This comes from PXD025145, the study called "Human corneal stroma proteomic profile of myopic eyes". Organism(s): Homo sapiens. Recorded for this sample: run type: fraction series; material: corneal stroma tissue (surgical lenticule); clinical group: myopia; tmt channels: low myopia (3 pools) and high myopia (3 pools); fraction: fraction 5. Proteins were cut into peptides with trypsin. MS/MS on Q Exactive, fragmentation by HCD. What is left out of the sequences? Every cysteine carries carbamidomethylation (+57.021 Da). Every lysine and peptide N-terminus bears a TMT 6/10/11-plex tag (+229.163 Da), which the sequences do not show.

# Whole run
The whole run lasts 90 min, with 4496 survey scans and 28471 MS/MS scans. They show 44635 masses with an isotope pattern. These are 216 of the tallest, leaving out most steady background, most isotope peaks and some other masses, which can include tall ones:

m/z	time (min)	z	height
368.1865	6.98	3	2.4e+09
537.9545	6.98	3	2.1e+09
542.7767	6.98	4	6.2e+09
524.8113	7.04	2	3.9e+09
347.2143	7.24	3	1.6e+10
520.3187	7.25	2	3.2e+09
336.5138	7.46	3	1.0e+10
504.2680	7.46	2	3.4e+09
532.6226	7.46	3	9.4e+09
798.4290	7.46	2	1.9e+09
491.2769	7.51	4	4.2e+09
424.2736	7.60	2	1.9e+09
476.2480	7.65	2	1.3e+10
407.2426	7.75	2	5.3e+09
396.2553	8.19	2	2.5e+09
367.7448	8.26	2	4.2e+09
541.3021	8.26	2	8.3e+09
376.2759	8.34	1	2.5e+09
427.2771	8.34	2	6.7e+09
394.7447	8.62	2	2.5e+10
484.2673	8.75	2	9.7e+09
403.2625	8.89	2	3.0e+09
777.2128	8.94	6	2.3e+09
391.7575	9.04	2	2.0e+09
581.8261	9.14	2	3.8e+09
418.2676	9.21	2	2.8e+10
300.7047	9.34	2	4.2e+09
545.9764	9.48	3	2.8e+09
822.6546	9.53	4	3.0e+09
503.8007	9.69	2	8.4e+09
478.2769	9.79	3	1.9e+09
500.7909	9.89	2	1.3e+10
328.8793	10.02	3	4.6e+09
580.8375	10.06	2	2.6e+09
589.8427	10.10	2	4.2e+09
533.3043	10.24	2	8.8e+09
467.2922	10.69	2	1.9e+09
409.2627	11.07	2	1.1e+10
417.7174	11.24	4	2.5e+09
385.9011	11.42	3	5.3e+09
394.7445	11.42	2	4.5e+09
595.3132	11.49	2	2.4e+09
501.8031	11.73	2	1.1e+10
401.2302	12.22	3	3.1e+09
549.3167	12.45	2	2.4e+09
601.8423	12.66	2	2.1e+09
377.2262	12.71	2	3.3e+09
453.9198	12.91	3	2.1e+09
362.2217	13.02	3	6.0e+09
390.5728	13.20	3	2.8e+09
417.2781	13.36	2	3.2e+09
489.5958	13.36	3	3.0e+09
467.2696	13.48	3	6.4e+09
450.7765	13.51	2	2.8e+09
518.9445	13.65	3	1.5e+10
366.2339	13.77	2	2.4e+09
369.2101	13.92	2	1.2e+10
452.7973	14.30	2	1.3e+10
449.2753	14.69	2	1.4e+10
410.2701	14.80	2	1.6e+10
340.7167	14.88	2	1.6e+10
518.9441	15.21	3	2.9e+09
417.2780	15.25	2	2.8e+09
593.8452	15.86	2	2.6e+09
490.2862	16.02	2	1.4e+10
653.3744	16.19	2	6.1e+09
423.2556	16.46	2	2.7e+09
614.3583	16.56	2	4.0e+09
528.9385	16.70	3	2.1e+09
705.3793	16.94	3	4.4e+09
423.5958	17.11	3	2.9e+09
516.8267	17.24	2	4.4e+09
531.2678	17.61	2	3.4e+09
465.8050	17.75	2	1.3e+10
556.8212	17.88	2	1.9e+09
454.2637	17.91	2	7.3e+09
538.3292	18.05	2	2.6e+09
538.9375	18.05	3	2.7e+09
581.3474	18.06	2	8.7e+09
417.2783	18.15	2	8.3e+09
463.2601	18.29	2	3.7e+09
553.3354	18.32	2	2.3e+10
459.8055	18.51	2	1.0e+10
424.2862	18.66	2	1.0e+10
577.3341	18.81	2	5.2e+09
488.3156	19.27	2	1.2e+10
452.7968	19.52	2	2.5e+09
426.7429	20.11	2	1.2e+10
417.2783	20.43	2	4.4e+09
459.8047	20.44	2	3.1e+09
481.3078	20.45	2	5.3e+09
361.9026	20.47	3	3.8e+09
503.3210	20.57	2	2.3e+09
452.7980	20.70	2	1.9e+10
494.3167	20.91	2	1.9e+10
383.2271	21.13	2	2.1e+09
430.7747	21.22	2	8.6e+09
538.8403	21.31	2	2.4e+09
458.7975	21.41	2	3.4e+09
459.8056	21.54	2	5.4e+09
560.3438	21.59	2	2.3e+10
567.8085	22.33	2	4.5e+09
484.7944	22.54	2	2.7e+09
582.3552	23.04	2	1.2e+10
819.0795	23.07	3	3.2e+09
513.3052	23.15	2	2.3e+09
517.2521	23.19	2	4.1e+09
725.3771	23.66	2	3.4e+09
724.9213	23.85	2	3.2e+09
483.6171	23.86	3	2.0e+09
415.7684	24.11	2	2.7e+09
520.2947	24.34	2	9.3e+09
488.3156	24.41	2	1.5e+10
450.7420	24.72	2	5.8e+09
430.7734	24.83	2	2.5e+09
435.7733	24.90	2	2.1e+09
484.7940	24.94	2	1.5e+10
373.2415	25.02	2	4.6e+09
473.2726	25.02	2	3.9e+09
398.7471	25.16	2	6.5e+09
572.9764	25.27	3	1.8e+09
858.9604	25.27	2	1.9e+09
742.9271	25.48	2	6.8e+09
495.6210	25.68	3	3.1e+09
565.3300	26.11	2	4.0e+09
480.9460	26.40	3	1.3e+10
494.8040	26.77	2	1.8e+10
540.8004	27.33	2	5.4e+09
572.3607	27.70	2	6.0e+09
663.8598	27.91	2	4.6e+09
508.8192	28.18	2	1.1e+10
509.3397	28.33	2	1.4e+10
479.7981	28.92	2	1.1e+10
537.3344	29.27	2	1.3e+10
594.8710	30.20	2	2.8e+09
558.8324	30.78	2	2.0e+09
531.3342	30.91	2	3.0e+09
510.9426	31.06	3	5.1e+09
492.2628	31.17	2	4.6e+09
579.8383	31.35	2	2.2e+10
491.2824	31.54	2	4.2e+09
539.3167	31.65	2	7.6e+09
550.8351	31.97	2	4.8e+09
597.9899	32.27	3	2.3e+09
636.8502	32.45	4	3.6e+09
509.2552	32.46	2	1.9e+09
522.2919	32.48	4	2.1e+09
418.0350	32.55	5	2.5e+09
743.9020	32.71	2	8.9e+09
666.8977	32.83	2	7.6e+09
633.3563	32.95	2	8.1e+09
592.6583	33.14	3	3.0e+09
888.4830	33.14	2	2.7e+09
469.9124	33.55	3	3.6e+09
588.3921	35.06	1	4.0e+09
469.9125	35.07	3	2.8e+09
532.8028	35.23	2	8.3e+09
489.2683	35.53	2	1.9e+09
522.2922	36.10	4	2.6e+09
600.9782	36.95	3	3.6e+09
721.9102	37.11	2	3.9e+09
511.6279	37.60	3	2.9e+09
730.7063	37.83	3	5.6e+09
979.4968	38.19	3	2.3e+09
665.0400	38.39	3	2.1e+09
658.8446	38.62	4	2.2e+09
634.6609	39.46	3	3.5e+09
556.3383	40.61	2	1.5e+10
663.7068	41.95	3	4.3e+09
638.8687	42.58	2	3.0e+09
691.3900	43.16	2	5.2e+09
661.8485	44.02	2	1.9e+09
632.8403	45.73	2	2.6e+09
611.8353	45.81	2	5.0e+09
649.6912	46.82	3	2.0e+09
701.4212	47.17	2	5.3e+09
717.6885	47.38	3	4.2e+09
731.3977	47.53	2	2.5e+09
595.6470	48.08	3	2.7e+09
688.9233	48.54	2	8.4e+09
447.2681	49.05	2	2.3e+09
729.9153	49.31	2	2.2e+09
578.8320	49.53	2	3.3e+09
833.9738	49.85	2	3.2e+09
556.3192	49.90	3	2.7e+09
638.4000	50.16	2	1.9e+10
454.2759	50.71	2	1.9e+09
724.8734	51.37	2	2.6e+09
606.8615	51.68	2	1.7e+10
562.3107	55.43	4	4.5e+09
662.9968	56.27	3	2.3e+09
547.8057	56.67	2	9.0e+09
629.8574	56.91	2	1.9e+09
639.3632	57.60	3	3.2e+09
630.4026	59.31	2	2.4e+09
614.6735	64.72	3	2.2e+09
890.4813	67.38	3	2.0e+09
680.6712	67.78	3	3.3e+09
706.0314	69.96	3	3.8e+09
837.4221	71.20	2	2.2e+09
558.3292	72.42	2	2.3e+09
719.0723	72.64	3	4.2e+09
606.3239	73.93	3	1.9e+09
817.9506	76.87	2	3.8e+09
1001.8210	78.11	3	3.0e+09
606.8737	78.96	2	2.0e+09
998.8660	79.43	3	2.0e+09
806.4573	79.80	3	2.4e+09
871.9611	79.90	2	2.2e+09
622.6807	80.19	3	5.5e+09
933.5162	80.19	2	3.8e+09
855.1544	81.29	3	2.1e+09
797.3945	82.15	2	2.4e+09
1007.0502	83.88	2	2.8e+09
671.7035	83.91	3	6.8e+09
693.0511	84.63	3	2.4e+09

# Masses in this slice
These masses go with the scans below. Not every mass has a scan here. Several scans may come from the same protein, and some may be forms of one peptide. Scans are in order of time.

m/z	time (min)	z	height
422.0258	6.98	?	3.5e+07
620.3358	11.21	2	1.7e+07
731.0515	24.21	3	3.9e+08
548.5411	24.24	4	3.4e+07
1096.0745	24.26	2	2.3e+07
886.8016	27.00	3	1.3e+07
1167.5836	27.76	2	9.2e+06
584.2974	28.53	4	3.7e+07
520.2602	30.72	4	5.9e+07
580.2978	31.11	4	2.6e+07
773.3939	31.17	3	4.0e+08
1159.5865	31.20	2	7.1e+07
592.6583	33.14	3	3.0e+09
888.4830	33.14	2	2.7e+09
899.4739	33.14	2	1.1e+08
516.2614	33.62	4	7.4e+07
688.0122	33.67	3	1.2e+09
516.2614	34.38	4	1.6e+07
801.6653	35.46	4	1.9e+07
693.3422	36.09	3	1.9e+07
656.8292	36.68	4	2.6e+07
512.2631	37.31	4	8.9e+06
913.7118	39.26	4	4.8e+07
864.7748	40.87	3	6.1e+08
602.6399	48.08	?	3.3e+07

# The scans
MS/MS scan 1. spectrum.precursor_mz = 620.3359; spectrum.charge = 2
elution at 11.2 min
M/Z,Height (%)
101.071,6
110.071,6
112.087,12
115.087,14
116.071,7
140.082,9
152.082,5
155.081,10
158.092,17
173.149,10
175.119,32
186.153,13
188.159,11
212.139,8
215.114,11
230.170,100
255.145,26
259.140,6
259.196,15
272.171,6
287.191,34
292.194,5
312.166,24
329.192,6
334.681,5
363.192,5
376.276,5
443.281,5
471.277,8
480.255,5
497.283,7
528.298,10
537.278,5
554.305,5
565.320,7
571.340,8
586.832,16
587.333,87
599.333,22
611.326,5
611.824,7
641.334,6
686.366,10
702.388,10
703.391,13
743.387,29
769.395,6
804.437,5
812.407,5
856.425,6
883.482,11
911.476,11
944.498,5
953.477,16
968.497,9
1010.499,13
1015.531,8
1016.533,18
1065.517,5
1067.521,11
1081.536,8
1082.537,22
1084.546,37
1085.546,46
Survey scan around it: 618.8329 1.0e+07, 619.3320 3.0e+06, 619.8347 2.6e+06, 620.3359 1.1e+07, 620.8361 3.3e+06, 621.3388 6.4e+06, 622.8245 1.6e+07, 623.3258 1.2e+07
Peak labels:
175.119 → y1
272.171 → y2
329.192 → y3
497.283 → y5
554.305 → y6
641.334 → y7
769.395 → y9
856.425 → y10
953.477 → y11
287.191 → b1
471.277 → b3
528.298 → b4
599.333 → b5
686.366 → b6
743.387 → b7
911.476 → b9
968.497 → b10
158.092 → y1-NH3
255.145 → y2-NH3
312.166 → y3-NH3
480.255 → y5-NH3
537.278 → y6-NH3
259.196 → a1
443.281 → a3
571.340 → a5
883.482 → a9
611.326 → prec-H2O²⁺
611.824 → prec-NH3²⁺
112.087 → immonium R-NH3
230.170 → cleaved tag
Candidate: GPSGASGPAGPR
Assignment confidence: 99%
Protein: Collagen alpha-1(I) chain (COL1A1, P02452)

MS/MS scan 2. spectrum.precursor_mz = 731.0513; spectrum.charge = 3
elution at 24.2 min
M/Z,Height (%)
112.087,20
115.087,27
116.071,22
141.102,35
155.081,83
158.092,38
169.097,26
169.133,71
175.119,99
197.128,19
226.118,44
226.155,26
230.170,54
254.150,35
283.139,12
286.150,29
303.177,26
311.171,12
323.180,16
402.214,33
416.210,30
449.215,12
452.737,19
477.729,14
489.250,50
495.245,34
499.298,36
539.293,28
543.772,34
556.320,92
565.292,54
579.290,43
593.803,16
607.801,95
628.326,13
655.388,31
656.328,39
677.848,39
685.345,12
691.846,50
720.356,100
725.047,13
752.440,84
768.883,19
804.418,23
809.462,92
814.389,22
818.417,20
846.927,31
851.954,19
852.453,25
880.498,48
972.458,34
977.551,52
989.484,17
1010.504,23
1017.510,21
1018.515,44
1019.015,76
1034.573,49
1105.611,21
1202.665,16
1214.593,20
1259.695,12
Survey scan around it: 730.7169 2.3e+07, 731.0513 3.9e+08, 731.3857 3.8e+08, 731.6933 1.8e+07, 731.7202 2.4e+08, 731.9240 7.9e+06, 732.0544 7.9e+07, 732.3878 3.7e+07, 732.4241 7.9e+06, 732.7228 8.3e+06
Peak labels:
175.119 → y1
303.177 → y3
499.298 → y5
556.320 → y6
655.388 → y7
752.440 → y8
809.462 → y9
880.498 → y10
977.551 → y11
1034.573 → y12
1105.611 → y13
1202.665 → y14
1259.695 → y15
851.954 → y19²⁺
489.250 → b3
323.180 → b4²⁺
416.210 → b6²⁺
989.484 → b8
495.245 → b8²⁺
543.772 → b9²⁺
579.290 → b10²⁺
1214.593 → b11
607.801 → b11²⁺
656.328 → b12²⁺
691.846 → b13²⁺
720.356 → b14²⁺
768.883 → b15²⁺
818.417 → b16²⁺
846.927 → b17²⁺
158.092 → y1-NH3
286.150 → y3-NH3
539.293 → y6-NH3
628.326 → b4-NH3
685.345 → b5-NH3
814.389 → b6-NH3
972.458 → b8-NH3
725.047 → prec-H2O³⁺
141.102 → int(PA-CO)
155.081 → int(GP)
169.097 → int(PA)
169.133 → int(PV-CO)
197.128 → int(PV)
226.118 → int(GPA)
254.150 → int(GPV)
283.139 → int(GPAG)
311.171 → int(GPVG)
112.087 → immonium R-NH3
230.170 → cleaved tag
852.453 → y19²⁺ isotope
Candidate: SGDRGETGPAGPAGPVGPVGAR
Assignment confidence: 99%
Protein: Collagen alpha-1(I) chain (COL1A1, P02452)

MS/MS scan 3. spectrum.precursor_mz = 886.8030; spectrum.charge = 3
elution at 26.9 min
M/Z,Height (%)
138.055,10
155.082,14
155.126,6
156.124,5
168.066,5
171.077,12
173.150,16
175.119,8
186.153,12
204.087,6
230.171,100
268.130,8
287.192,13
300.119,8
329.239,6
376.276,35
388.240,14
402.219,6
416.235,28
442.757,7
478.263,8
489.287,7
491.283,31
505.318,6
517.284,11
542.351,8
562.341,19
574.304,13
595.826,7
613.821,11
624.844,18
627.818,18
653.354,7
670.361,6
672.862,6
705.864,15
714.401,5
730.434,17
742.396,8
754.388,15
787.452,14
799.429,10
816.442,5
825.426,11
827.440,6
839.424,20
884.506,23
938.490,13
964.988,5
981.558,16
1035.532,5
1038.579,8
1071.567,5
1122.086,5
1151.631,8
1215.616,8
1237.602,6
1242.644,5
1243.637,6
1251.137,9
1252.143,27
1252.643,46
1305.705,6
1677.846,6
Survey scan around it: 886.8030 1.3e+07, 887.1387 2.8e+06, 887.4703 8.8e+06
Peak labels:
376.276 → y1
505.318 → y2
562.341 → y3
730.434 → y5
787.452 → y6
884.506 → y7
442.757 → y7²⁺
981.558 → y8
491.283 → y8²⁺
1038.579 → y9
1151.631 → y10
624.844 → y11²⁺
1305.705 → y12
653.354 → y12²⁺
1071.567 → y21²⁺
1122.086 → y22²⁺
287.192 → b1
416.235 → b2
517.284 → b3
574.304 → b4
742.396 → b6
478.263 → b8²⁺
627.818 → b11²⁺
705.864 → b13²⁺
754.388 → b14²⁺
1677.846 → b16
839.424 → b16²⁺
964.988 → b19²⁺
938.490 → b8-NH3
1237.602 → b11-NH3
388.240 → a2
489.287 → a3
714.401 → a6
155.082 → int(GP)
171.077 → int(P(+15.99)G)
268.130 → int(GPP(+15.99))
300.119 → int(P(+15.99)GE)
230.171 → cleaved tag
Candidate: GETGPAGRP(+15.99)GEVGPP(+15.99)GPPGPAGEK
Assignment confidence: 70%
Protein: Collagen alpha-1(I) chain (COL1A1, P02452), if the peptide is right

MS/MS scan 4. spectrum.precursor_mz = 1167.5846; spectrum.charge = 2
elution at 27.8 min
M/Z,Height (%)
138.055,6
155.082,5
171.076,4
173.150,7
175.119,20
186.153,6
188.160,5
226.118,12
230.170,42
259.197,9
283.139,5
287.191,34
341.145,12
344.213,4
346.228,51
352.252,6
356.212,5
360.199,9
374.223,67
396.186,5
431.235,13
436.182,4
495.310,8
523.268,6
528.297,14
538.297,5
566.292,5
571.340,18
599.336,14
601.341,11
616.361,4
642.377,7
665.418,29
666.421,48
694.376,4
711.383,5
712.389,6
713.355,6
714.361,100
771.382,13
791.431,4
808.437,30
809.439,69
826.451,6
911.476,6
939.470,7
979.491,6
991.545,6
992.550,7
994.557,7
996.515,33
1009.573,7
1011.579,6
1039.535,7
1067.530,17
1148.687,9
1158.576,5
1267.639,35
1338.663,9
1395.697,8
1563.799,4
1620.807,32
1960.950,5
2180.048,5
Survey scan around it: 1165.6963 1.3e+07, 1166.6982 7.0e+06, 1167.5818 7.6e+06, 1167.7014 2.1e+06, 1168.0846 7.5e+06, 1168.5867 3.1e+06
Peak labels:
175.119 → y1
360.199 → y3
431.235 → y4
601.341 → y6
826.451 → y8
1267.639 → y13
1395.697 → y15
1563.799 → y17
1620.807 → y18
1960.950 → y22
287.191 → b1
374.223 → b2
528.297 → b4
599.336 → b5
714.361 → b6
771.382 → b7
939.470 → b9
1067.530 → b11
979.491 → y10-NH3
356.212 → b2-H2O
259.197 → a1
346.228 → a2
571.340 → a5
911.476 → a9
1039.535 → a11
1158.576 → prec-H2O²⁺
155.082 → int(PG)
171.076 → int(P(+15.99)G)
226.118 → int(PQ)
283.139 → int(GPQ)
341.145 → int(PGAD)
396.186 → int(P(+15.99)GPQ)
566.292 → int(P(+15.99)GPQGI)
230.170 → cleaved tag
Candidate: GSPGADGPAGAP(+15.99)GTP(+15.99)GPQGIAGQR
Assignment confidence: 70%
Protein: Collagen alpha-1(I) chain (COL1A1, P02452), if the peptide is right

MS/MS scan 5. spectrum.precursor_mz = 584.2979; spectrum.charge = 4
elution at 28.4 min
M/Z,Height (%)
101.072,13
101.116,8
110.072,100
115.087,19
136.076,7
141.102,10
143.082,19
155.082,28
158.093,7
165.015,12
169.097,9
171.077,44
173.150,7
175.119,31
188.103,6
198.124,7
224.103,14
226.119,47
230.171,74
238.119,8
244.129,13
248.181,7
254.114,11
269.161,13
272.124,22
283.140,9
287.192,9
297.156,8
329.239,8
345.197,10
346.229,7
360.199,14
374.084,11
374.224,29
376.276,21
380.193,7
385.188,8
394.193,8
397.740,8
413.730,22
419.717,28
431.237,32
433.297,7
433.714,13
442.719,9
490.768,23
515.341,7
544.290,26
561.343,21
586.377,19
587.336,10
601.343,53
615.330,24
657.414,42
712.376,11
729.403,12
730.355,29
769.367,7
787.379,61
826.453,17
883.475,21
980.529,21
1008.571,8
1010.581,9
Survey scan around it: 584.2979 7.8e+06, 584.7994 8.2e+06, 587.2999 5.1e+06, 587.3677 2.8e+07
Peak labels:
175.119 → y1
360.199 → y3
431.237 → y4
601.343 → y6
729.403 → y7
826.453 → y8
413.730 → y8²⁺
883.475 → y9
980.529 → y10
490.768 → y10²⁺
287.192 → b1
374.224 → b2
544.290 → b4
615.330 → b5
730.355 → b6
787.379 → b7
158.093 → y1-NH3
712.376 → y7-NH3
769.367 → b7-H2O
346.229 → a2
587.336 → a5
226.119 → int(GPA)
254.114 → int(P(+15.99)GT-H2O)
272.124 → int(P(+15.99)GT)
283.140 → int(GPQ)
297.156 → int(PAGA)
380.193 → int(PGPQ)
101.072 → immonium Q
230.171 → cleaved tag
Candidate: GSP(+15.99)GADGPAGAP(+15.99)GTPGPQGIAGQR
Assignment confidence: 70%
Protein: Collagen alpha-1(I) chain (COL1A1, P02452), if the peptide is right

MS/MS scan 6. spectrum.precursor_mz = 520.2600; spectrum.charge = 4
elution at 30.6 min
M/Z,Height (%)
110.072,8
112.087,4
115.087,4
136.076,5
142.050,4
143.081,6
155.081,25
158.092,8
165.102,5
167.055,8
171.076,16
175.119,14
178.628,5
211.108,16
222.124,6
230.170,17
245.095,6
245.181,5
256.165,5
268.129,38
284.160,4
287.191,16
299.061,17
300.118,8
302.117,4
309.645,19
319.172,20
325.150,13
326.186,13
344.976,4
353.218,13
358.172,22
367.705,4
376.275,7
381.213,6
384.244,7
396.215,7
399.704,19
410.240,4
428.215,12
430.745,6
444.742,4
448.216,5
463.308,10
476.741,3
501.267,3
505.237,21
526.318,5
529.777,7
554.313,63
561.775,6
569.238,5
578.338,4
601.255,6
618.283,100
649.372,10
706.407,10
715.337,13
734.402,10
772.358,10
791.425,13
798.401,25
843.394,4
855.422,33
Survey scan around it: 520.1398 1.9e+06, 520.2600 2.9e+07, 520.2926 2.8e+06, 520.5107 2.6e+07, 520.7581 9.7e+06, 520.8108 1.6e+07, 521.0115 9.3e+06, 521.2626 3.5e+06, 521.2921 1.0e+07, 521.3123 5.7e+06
Peak labels:
175.119 → y1
319.172 → y3
448.216 → y4
505.237 → y5
618.283 → y6
309.645 → y6²⁺
715.337 → y7
358.172 → y7²⁺
772.358 → y8
843.394 → y9
287.191 → b1
384.244 → b2
554.313 → b4
798.401 → b6
855.422 → b7
158.092 → y1-NH3
601.255 → y6-NH3
734.402 → b6-CH4SO
791.425 → b7-CH4SO
526.318 → a4
143.081 → int(P(+15.99)G-CO)
155.081 → int(GP)
171.076 → int(P(+15.99)G)
211.108 → int(PP(+15.99))
245.095 → int(PM(+15.99))
268.129 → int(PP(+15.99)G)
284.160 → int(P(+15.99)GL)
300.118 → int(P(+15.99)GE)
302.117 → int(GPM(+15.99))
325.150 → int(GPP(+15.99)G)
381.213 → int(PP(+15.99)GL)
569.238 → int(PP(+15.99)GPM(+15.99)G)
112.087 → immonium R-NH3
230.170 → cleaved tag
Candidate: GPP(+15.99)GPM(+15.99)GPP(+15.99)GLAGPP(+15.99)GESGR
Assignment confidence: 65%
Close rivals: GPP(+15.99)GP(+15.99)MGPP(+15.99)GLAGPP(+15.99)GESGR (5%)
Same sequence; the site is what is uncertain.
Protein: Collagen alpha-1(I) chain (COL1A1, P02452), if the peptide is right

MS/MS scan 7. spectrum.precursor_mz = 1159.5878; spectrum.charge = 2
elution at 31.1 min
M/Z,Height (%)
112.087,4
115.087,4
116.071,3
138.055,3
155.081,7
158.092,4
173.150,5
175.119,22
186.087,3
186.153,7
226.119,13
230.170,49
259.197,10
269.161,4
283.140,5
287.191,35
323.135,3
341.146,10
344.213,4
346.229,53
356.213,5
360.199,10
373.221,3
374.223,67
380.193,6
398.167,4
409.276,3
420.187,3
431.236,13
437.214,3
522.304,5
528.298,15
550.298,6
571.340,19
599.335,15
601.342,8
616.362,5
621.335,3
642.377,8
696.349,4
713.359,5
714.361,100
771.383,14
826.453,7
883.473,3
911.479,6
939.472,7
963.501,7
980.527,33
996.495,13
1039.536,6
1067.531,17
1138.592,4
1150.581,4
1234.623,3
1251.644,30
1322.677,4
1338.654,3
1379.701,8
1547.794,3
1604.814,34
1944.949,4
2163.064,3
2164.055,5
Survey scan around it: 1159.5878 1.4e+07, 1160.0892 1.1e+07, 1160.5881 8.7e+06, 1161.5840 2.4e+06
Peak labels:
175.119 → y1
360.199 → y3
431.236 → y4
601.342 → y6
826.453 → y8
883.473 → y9
980.527 → y10
1138.592 → y12
1251.644 → y13
1322.677 → y14
1379.701 → y15
1547.794 → y17
1604.814 → y18
1944.949 → y22
287.191 → b1
374.223 → b2
528.298 → b4
599.335 → b5
714.361 → b6
771.383 → b7
939.472 → b9
996.495 → b10
1067.531 → b11
1338.654 → b14
158.092 → y1-NH3
963.501 → y10-NH3
1234.623 → y13-NH3
356.213 → b2-H2O
696.349 → b6-H2O
259.197 → a1
346.229 → a2
571.340 → a5
911.479 → a9
1039.536 → a11
1150.581 → prec-H2O²⁺
155.081 → int(PG)
186.087 → int(QG)
226.119 → int(PQ)
283.140 → int(GPQ)
341.146 → int(PGAD)
380.193 → int(PGPQ)
398.167 → int(PGADG)
437.214 → int(PGPQG)
550.298 → int(PGPQGI)
112.087 → immonium R-NH3
230.170 → cleaved tag
Candidate: GSPGADGPAGAP(+15.99)GTPGPQGIAGQR
Assignment confidence: 90%
Protein: Collagen alpha-1(I) chain (COL1A1, P02452)

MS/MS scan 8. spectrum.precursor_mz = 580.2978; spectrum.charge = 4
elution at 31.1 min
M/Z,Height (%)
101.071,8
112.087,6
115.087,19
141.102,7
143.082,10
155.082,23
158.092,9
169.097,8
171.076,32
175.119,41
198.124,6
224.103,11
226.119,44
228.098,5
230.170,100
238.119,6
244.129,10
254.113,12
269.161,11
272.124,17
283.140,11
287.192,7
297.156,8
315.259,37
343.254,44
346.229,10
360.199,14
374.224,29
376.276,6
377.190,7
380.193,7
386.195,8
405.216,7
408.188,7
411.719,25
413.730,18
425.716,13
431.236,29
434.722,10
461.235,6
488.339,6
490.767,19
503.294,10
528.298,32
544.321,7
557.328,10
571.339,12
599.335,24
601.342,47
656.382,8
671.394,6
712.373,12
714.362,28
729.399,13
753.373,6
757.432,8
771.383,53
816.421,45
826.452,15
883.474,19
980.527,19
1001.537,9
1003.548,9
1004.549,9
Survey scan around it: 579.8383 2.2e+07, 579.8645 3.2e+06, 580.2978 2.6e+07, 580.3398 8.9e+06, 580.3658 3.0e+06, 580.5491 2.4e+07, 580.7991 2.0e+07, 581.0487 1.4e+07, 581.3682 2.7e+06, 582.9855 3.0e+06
The same neutral mass as scan 7, in a different charge state and at about the same time. Shared peaks include that scan's b7, y1, y3, y4, y6, y8, y9 and y10.
Peak labels:
175.119 → y1
360.199 → y3
431.236 → y4
544.321 → y5
601.342 → y6
729.399 → y7
826.452 → y8
413.730 → y8²⁺
883.474 → y9
980.527 → y10
490.767 → y10²⁺
287.192 → b1
374.224 → b2
528.298 → b4
599.335 → b5
714.362 → b6
771.383 → b7
158.092 → y1-NH3
712.373 → y7-NH3
405.216 → y8-NH3²⁺
753.373 → b7-H2O
346.229 → a2
571.339 → a5
141.102 → int(PA-CO)
143.082 → int(P(+15.99)G-CO)
155.082 → int(PG)
169.097 → int(PA)
171.076 → int(P(+15.99)G)
198.124 → int(PQ-CO)
226.119 → int(PQ)
254.113 → int(P(+15.99)GT-H2O)
272.124 → int(P(+15.99)GT)
283.140 → int(GPQ)
297.156 → int(PAGA)
380.193 → int(PGPQ)
101.071 → immonium Q
112.087 → immonium R-NH3
230.170 → cleaved tag
Candidate: GSPGADGPAGAP(+15.99)GTPGPQGIAGQR
Assignment confidence: 65%
Protein: Collagen alpha-1(I) chain (COL1A1, P02452), if the peptide is right

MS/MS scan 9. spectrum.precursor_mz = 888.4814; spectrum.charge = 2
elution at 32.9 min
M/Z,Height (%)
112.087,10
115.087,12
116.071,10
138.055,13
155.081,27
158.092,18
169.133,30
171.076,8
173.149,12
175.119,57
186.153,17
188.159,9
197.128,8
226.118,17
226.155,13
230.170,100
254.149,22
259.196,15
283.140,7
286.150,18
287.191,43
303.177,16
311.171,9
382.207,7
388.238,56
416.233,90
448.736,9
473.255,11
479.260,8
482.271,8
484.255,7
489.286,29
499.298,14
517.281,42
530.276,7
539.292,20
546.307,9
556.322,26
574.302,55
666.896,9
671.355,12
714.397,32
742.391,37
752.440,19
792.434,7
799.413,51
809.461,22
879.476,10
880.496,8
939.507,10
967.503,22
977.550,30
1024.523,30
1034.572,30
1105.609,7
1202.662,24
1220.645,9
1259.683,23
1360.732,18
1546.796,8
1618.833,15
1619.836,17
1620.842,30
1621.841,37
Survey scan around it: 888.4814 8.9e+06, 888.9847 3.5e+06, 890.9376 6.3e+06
Against scan 2, this peptide measures about 415.18 Da lighter. Recurring here: scan 2's y8, y9, y10, y11, y12, y13, y14 and y15. Moved by the same mass: scan 2's b8 to 574.302 (b4 here), b11 to 799.413 (b7 here).
Peak labels:
175.119 → y1
303.177 → y3
499.298 → y5
556.322 → y6
752.440 → y8
809.461 → y9
880.496 → y10
977.550 → y11
1034.572 → y12
1105.609 → y13
1202.662 → y14
1259.683 → y15
1360.732 → y16
287.191 → b1
416.233 → b2
517.281 → b3
574.302 → b4
671.355 → b5
742.391 → b6
799.413 → b7
967.503 → b9
1024.523 → b10
1220.645 → b12
158.092 → y1-NH3
286.150 → y3-NH3
482.271 → y5-NH3
539.292 → y6-NH3
792.434 → y9-NH3
259.196 → a1
388.238 → a2
546.307 → a4
714.397 → a6
939.507 → a9
879.476 → prec-H2O²⁺
155.081 → int(GP)
169.133 → int(PV-CO)
197.128 → int(PV)
226.118 → int(GPA)
254.149 → int(GPV)
283.140 → int(GPAG)
311.171 → int(GPVG)
479.260 → int(PAGPVG)
112.087 → immonium R-NH3
230.170 → cleaved tag
Candidate: GETGPAGPAGPVGPVGAR
Assignment confidence: 99%
Protein: Collagen alpha-1(I) chain (COL1A1, P02452)

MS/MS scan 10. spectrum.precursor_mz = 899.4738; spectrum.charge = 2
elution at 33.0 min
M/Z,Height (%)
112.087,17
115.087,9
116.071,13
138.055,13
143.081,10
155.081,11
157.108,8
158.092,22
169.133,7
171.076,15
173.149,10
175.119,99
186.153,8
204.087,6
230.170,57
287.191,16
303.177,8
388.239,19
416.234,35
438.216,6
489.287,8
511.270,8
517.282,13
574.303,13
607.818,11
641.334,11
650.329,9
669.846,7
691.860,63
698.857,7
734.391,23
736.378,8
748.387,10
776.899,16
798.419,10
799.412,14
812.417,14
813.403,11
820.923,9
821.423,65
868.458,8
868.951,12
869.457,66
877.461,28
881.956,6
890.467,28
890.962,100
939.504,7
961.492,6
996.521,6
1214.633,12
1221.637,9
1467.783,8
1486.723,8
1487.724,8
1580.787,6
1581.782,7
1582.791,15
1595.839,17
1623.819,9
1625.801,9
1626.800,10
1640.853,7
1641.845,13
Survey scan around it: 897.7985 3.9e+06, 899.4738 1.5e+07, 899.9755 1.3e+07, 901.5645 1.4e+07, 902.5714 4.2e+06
Peak labels: no ion series assigned
Candidate: none found

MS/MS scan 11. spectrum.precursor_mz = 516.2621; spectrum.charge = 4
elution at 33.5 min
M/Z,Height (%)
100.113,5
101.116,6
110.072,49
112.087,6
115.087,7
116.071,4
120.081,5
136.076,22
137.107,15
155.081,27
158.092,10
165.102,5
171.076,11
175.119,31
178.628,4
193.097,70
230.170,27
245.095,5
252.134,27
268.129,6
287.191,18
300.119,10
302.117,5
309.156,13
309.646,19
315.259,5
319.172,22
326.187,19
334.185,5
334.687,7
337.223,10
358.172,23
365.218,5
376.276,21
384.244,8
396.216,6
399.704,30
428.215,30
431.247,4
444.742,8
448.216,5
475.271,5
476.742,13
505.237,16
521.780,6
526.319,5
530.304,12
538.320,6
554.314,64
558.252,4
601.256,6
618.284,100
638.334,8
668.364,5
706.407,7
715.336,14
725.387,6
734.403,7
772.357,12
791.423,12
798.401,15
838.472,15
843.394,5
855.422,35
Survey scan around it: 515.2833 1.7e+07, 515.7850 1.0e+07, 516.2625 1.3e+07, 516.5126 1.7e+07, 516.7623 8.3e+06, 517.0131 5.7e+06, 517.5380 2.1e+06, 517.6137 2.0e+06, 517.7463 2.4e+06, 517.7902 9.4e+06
Peak labels:
175.119 → y1
319.172 → y3
448.216 → y4
505.237 → y5
618.284 → y6
309.646 → y6²⁺
715.336 → y7
358.172 → y7²⁺
772.357 → y8
843.394 → y9
287.191 → b1
384.244 → b2
554.314 → b4
798.401 → b6
855.422 → b7
158.092 → y1-NH3
601.256 → y6-NH3
734.403 → b6-CH4SO
791.423 → b7-CH4SO
526.319 → a4
155.081 → int(GP)
171.076 → int(P(+15.99)G)
245.095 → int(PM(+15.99))
252.134 → int(GPP)
268.129 → int(PP(+15.99)G)
300.119 → int(P(+15.99)GE)
302.117 → int(GPM(+15.99))
309.156 → int(GPPG)
365.218 → int(PPGL)
112.087 → immonium R-NH3
230.170 → cleaved tag
Candidate: GPP(+15.99)GPM(+15.99)GPPGLAGPP(+15.99)GESGR
Assignment confidence: 55%
Close rivals: GPP(+15.99)GP(+15.99)MGPPGLAGPP(+15.99)GESGR (20%)
Same sequence; the site is what is uncertain.
Protein: Collagen alpha-1(I) chain (COL1A1, P02452), if the peptide is right

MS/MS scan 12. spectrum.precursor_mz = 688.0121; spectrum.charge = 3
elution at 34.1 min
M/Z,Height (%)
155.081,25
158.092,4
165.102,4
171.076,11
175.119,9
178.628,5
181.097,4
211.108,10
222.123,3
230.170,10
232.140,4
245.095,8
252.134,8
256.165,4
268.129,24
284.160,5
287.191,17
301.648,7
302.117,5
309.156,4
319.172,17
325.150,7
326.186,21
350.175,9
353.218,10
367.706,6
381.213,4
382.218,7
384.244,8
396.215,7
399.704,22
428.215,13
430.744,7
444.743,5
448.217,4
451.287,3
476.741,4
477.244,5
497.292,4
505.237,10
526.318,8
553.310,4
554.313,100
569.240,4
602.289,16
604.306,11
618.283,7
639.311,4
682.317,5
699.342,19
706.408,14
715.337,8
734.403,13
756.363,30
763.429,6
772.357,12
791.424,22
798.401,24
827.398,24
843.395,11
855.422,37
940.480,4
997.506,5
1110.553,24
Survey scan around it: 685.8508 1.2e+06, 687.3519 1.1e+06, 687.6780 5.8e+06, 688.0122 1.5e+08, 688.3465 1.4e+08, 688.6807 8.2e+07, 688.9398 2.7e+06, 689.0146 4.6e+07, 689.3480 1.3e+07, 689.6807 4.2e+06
Peak labels:
175.119 → y1
232.140 → y2
319.172 → y3
448.217 → y4
505.237 → y5
602.289 → y6
301.648 → y6²⁺
699.342 → y7
350.175 → y7²⁺
756.363 → y8
827.398 → y9
940.480 → y10
997.506 → y11
1110.553 → y12
604.306 → y13²⁺
287.191 → b1
384.244 → b2
497.292 → b3
554.313 → b4
798.401 → b6
855.422 → b7
158.092 → y1-NH3
682.317 → y7-NH3
734.403 → b6-CH4SO
791.424 → b7-CH4SO
526.318 → a4
155.081 → int(GP)
171.076 → int(P(+15.99)G)
211.108 → int(PP(+15.99))
245.095 → int(PM(+15.99))
252.134 → int(GPP)
268.129 → int(PP(+15.99)G)
284.160 → int(P(+15.99)GL)
302.117 → int(GPM(+15.99))
309.156 → int(GPPG)
325.150 → int(GPP(+15.99)G)
381.213 → int(PP(+15.99)GL)
569.240 → int(PP(+15.99)GPM(+15.99)G)
230.170 → cleaved tag
Candidate: GPP(+15.99)GPM(+15.99)GPP(+15.99)GLAGPPGESGR
Assignment confidence: 80%
Close rivals: GPP(+15.99)GP(+15.99)MGPP(+15.99)GLAGPPGESGR (10%)
Same sequence; the site is what is uncertain.
Protein: Collagen alpha-1(I) chain (COL1A1, P02452)

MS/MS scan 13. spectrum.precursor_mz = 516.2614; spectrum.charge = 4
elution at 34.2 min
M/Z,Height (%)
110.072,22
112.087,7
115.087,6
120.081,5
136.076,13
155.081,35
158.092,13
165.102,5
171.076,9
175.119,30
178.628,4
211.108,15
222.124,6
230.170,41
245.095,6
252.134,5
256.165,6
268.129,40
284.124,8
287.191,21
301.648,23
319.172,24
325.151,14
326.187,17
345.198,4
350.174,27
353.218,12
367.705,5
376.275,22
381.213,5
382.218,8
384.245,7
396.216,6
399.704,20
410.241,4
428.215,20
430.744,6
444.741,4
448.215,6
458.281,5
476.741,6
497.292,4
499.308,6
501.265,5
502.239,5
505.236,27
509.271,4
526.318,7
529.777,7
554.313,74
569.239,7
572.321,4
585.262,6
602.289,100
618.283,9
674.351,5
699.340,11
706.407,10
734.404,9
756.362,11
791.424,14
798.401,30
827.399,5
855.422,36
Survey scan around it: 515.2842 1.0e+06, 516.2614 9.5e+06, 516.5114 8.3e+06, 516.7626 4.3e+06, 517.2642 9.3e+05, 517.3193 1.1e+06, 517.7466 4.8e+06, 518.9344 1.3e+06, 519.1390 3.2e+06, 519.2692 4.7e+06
Peak labels:
175.119 → y1
319.172 → y3
448.215 → y4
505.236 → y5
602.289 → y6
301.648 → y6²⁺
699.340 → y7
350.174 → y7²⁺
756.362 → y8
827.399 → y9
287.191 → b1
384.245 → b2
497.292 → b3
554.313 → b4
798.401 → b6
855.422 → b7
158.092 → y1-NH3
585.262 → y6-NH3
734.404 → b6-CH4SO
791.424 → b7-CH4SO
526.318 → a4
155.081 → int(GP)
171.076 → int(P(+15.99)G)
211.108 → int(PP(+15.99))
245.095 → int(PM(+15.99))
252.134 → int(GPP)
268.129 → int(PP(+15.99)G)
284.124 → int(PGE)
325.151 → int(GPP(+15.99)G)
381.213 → int(PP(+15.99)GL)
509.271 → int(PP(+15.99)GLAG)
569.239 → int(PP(+15.99)GPM(+15.99)G)
112.087 → immonium R-NH3
230.170 → cleaved tag
Candidate: GPP(+15.99)GPM(+15.99)GPP(+15.99)GLAGPPGESGR
Assignment confidence: 65%
Close rivals: GPP(+15.99)GP(+15.99)MGPP(+15.99)GLAGPPGESGR (5%)
Same sequence; the site is what is uncertain.
Protein: Collagen alpha-1(I) chain (COL1A1, P02452), if the peptide is right

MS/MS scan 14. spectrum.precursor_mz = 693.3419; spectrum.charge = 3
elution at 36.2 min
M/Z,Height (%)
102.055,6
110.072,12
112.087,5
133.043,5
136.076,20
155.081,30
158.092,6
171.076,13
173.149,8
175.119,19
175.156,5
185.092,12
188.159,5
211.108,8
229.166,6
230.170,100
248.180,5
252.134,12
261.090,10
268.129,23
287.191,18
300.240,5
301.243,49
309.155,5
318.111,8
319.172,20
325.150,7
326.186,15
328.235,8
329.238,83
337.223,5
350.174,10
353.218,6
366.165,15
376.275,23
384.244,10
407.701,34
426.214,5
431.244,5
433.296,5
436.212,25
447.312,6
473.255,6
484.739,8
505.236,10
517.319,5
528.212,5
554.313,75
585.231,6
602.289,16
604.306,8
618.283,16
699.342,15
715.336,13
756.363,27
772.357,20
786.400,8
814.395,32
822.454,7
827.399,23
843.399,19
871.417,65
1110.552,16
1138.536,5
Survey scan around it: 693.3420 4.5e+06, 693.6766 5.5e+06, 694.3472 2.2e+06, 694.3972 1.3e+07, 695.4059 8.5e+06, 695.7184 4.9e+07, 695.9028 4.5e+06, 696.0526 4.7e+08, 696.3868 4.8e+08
Peak labels:
175.119 → y1
319.172 → y3
505.236 → y5
602.289 → y6
699.342 → y7
350.174 → y7²⁺
756.363 → y8
827.399 → y9
1110.552 → y12
604.306 → y13²⁺
287.191 → b1
384.244 → b2
554.313 → b4
814.395 → b6
871.417 → b7
1138.536 → b10
158.092 → y1-NH3
786.400 → a6
252.134 → int(GPP)
268.129 → int(PP(+15.99)G)
309.155 → int(GPPG)
318.111 → int(GP(+15.99)M(+15.99))
325.150 → int(GPP(+15.99)G)
528.212 → int(PP(+15.99)GP(+15.99)M(+15.99))
585.231 → int(PP(+15.99)GP(+15.99)M(+15.99)G)
102.055 → immonium E
112.087 → immonium R-NH3
230.170 → cleaved tag
Candidate: GPP(+15.99)GP(+15.99)M(+15.99)GPP(+15.99)GLAGPPGESGR
Assignment confidence: 70%
Protein: Collagen alpha-1(I) chain (COL1A1, P02452), if the peptide is right

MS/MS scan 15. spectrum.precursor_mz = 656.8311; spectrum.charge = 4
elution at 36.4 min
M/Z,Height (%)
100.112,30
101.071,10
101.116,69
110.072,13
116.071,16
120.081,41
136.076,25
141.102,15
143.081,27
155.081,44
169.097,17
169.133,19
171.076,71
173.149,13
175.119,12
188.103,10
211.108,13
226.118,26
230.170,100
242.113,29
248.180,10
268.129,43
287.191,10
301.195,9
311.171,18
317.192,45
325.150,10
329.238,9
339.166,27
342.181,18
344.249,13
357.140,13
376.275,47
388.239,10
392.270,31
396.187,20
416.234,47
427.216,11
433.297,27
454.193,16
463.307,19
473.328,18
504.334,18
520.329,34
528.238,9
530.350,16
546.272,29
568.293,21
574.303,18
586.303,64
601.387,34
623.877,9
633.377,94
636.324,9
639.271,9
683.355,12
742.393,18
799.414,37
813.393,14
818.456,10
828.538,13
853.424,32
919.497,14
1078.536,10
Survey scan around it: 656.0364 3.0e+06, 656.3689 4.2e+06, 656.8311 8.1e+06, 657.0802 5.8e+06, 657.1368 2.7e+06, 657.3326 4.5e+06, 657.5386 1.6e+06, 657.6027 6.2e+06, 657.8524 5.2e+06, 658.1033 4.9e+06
Peak labels: no ion series assigned
Candidate: no peptide assigned

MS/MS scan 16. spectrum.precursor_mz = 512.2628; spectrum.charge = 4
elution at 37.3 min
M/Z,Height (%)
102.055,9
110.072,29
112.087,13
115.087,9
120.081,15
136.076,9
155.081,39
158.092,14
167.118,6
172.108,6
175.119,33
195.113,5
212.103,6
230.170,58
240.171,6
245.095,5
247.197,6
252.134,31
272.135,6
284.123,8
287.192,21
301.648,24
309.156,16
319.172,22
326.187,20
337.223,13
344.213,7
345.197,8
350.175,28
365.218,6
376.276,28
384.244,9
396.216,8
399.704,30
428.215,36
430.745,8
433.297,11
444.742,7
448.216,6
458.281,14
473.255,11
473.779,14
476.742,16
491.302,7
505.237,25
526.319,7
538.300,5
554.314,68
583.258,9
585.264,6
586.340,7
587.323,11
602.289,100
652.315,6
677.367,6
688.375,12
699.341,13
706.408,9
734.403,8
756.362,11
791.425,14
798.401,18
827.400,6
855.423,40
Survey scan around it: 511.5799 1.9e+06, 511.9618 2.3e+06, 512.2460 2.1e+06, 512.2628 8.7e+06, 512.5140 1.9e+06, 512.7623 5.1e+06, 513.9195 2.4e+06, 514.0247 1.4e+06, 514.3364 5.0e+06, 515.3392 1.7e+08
Peak labels:
175.119 → y1
319.172 → y3
448.216 → y4
505.237 → y5
602.289 → y6
301.648 → y6²⁺
699.341 → y7
350.175 → y7²⁺
756.362 → y8
827.400 → y9
287.192 → b1
384.244 → b2
554.314 → b4
798.401 → b6
855.423 → b7
158.092 → y1-NH3
585.264 → y6-NH3
734.403 → b6-CH4SO
791.425 → b7-CH4SO
526.319 → a4
155.081 → int(GP)
167.118 → int(PP-CO)
195.113 → int(PP)
245.095 → int(PM(+15.99))
252.134 → int(GPP)
284.123 → int(PGE)
309.156 → int(GPPG)
365.218 → int(PPGL)
102.055 → immonium E
112.087 → immonium R-NH3
230.170 → cleaved tag
Candidate: GPP(+15.99)GPM(+15.99)GPPGLAGPPGESGR
Assignment confidence: 65%
Close rivals: GPP(+15.99)GP(+15.99)MGPPGLAGPPGESGR (5%)
Same sequence; the site is what is uncertain.
Protein: Collagen alpha-1(I) chain (COL1A1, P02452), if the peptide is right

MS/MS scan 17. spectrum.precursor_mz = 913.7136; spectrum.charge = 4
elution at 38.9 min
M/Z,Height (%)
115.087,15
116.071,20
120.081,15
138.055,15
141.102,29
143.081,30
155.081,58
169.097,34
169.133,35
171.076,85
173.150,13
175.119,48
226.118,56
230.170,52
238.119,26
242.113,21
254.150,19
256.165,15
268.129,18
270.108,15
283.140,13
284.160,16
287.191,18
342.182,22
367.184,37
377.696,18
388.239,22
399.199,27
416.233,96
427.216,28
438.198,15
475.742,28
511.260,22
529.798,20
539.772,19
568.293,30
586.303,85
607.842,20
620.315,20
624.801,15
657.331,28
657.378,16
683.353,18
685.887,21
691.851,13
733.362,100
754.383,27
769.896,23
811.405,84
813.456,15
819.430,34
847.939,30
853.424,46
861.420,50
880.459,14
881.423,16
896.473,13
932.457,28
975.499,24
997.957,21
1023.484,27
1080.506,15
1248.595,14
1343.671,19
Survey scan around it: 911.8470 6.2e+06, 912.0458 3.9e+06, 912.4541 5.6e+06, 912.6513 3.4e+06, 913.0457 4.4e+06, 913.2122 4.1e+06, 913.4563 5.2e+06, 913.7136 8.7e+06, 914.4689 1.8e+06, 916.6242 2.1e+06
Peak labels:
287.191 → b1
416.233 → b2
586.303 → b4
683.353 → b5
853.424 → b7
568.293 → b4-H2O
388.239 → a2
120.081 → immonium F
230.170 → cleaved tag
Candidate: GEP(+15.99)GPP(+15.99)GPAGFAGP(+15.99)P(+15.99)GADGQP(+15.99)GAKGEP(+15.99)GDAGAK
Assignment confidence: 40%
Protein: Collagen alpha-1(I) chain (COL1A1, P02452), if the peptide is right

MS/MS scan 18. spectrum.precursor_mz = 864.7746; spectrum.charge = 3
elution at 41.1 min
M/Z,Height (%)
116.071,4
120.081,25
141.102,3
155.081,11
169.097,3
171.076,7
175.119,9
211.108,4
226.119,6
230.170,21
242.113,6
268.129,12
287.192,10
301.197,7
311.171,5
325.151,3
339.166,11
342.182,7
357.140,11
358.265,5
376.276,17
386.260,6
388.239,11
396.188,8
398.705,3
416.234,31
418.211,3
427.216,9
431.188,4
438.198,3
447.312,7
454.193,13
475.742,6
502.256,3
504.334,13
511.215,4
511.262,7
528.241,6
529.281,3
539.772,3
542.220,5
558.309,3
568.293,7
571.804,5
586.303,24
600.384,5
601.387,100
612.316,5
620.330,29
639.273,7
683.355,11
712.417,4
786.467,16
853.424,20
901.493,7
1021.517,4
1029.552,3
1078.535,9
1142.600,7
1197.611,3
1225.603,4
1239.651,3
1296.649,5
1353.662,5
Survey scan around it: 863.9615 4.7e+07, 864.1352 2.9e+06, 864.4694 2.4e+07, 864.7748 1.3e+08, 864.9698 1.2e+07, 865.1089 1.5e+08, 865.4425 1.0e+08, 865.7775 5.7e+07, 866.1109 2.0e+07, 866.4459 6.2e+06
Peak labels:
376.276 → y1
447.312 → y2
504.334 → y3
601.387 → y4
301.197 → y4²⁺
786.467 → y6
901.493 → y7
1029.552 → y9
1142.600 → y10
571.804 → y10²⁺
1239.651 → y11
620.330 → y11²⁺
287.192 → b1
416.234 → b2
529.281 → b3
586.303 → b4
683.355 → b5
853.424 → b7
1021.517 → b9
1078.535 → b10
1225.603 → b11
1296.649 → b12
1353.662 → b13
358.265 → y1-H2O
712.417 → y5-NH3
568.293 → b4-H2O
388.239 → a2
558.309 → a4
1197.611 → a11
141.102 → int(PA-CO)
155.081 → int(GP)
169.097 → int(PA)
171.076 → int(P(+15.99)G)
211.108 → int(PP(+15.99))
226.119 → int(QP)
242.113 → int(P(+15.99)GA)
268.129 → int(P(+15.99)GP)
325.151 → int(GPP(+15.99)G)
339.166 → int(P(+15.99)GPA)
357.140 → int(P(+15.99)GAD)
396.188 → int(P(+15.99)GPAG)
438.198 → int(P(+15.99)GPP(+15.99)G)
454.193 → int(PP(+15.99)GAD)
511.215 → int(PP(+15.99)GADG)
542.220 → int(P(+15.99)GADGQ)
120.081 → immonium F
230.170 → cleaved tag
Candidate: GEP(+15.99)GPP(+15.99)GPAGFAGPP(+15.99)GADGQPGAK
Assignment confidence: 75%
Protein: Collagen alpha-1(I) chain (COL1A1, P02452), if the peptide is right

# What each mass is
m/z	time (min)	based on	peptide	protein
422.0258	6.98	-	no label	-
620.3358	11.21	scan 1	GPSGASGPAGPR	COL1A1
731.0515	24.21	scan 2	SGDRGETGPAGPAGPVGPVGAR	COL1A1
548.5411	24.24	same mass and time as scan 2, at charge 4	SGDRGETGPAGPAGPVGPVGAR	COL1A1
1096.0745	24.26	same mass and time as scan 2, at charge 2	SGDRGETGPAGPAGPVGPVGAR	COL1A1
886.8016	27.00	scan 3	GETGPAGRP(+15.99)GEVGPP(+15.99)GPPGPAGEK (uncertain)	COL1A1, if the peptide is right
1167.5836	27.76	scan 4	GSPGADGPAGAP(+15.99)GTP(+15.99)GPQGIAGQR (uncertain)	COL1A1, if the peptide is right
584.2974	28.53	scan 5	GSP(+15.99)GADGPAGAP(+15.99)GTPGPQGIAGQR (uncertain)	COL1A1, if the peptide is right
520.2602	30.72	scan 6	GPP(+15.99)GPM(+15.99)GPP(+15.99)GLAGPP(+15.99)GESGR (uncertain)	COL1A1, if the peptide is right
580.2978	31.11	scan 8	GSPGADGPAGAP(+15.99)GTPGPQGIAGQR (uncertain)	COL1A1, if the peptide is right
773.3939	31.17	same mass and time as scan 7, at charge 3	GSPGADGPAGAP(+15.99)GTPGPQGIAGQR	COL1A1
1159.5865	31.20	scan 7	GSPGADGPAGAP(+15.99)GTPGPQGIAGQR	COL1A1
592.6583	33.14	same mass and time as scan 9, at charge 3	GETGPAGPAGPVGPVGAR	COL1A1
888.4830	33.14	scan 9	GETGPAGPAGPVGPVGAR	COL1A1
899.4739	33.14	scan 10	no label	-
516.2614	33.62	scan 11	GPP(+15.99)GPM(+15.99)GPPGLAGPP(+15.99)GESGR (uncertain)	COL1A1, if the peptide is right
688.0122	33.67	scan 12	GPP(+15.99)GPM(+15.99)GPP(+15.99)GLAGPPGESGR (site uncertain)	COL1A1
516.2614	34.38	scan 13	GPP(+15.99)GPM(+15.99)GPP(+15.99)GLAGPPGESGR (uncertain)	COL1A1, if the peptide is right
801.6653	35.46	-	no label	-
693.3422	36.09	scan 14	GPP(+15.99)GP(+15.99)M(+15.99)GPP(+15.99)GLAGPPGESGR (uncertain)	COL1A1, if the peptide is right
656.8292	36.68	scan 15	no label	-
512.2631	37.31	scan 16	GPP(+15.99)GPM(+15.99)GPPGLAGPPGESGR (uncertain)	COL1A1, if the peptide is right
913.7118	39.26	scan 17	GEP(+15.99)GPP(+15.99)GPAGFAGP(+15.99)P(+15.99)GADGQP(+15.99)GAKGEP(+15.99)GDAGAK (only a guess)	COL1A1, if the peptide is right
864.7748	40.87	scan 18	GEP(+15.99)GPP(+15.99)GPAGFAGPP(+15.99)GADGQPGAK (uncertain)	COL1A1, if the peptide is right
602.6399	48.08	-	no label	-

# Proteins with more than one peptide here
- Scans 1, 2, 7, 9 and 12: 5 peptides of Collagen alpha-1(I) chain (COL1A1, P02452). These scans cover residues 935-958, 995-1014, 1063-1084 and 1130-1141 of its 1464 residues. Scans 3, 4, 5, 6, 8, 11, 13, 14, 16, 17 and 18 may belong here too.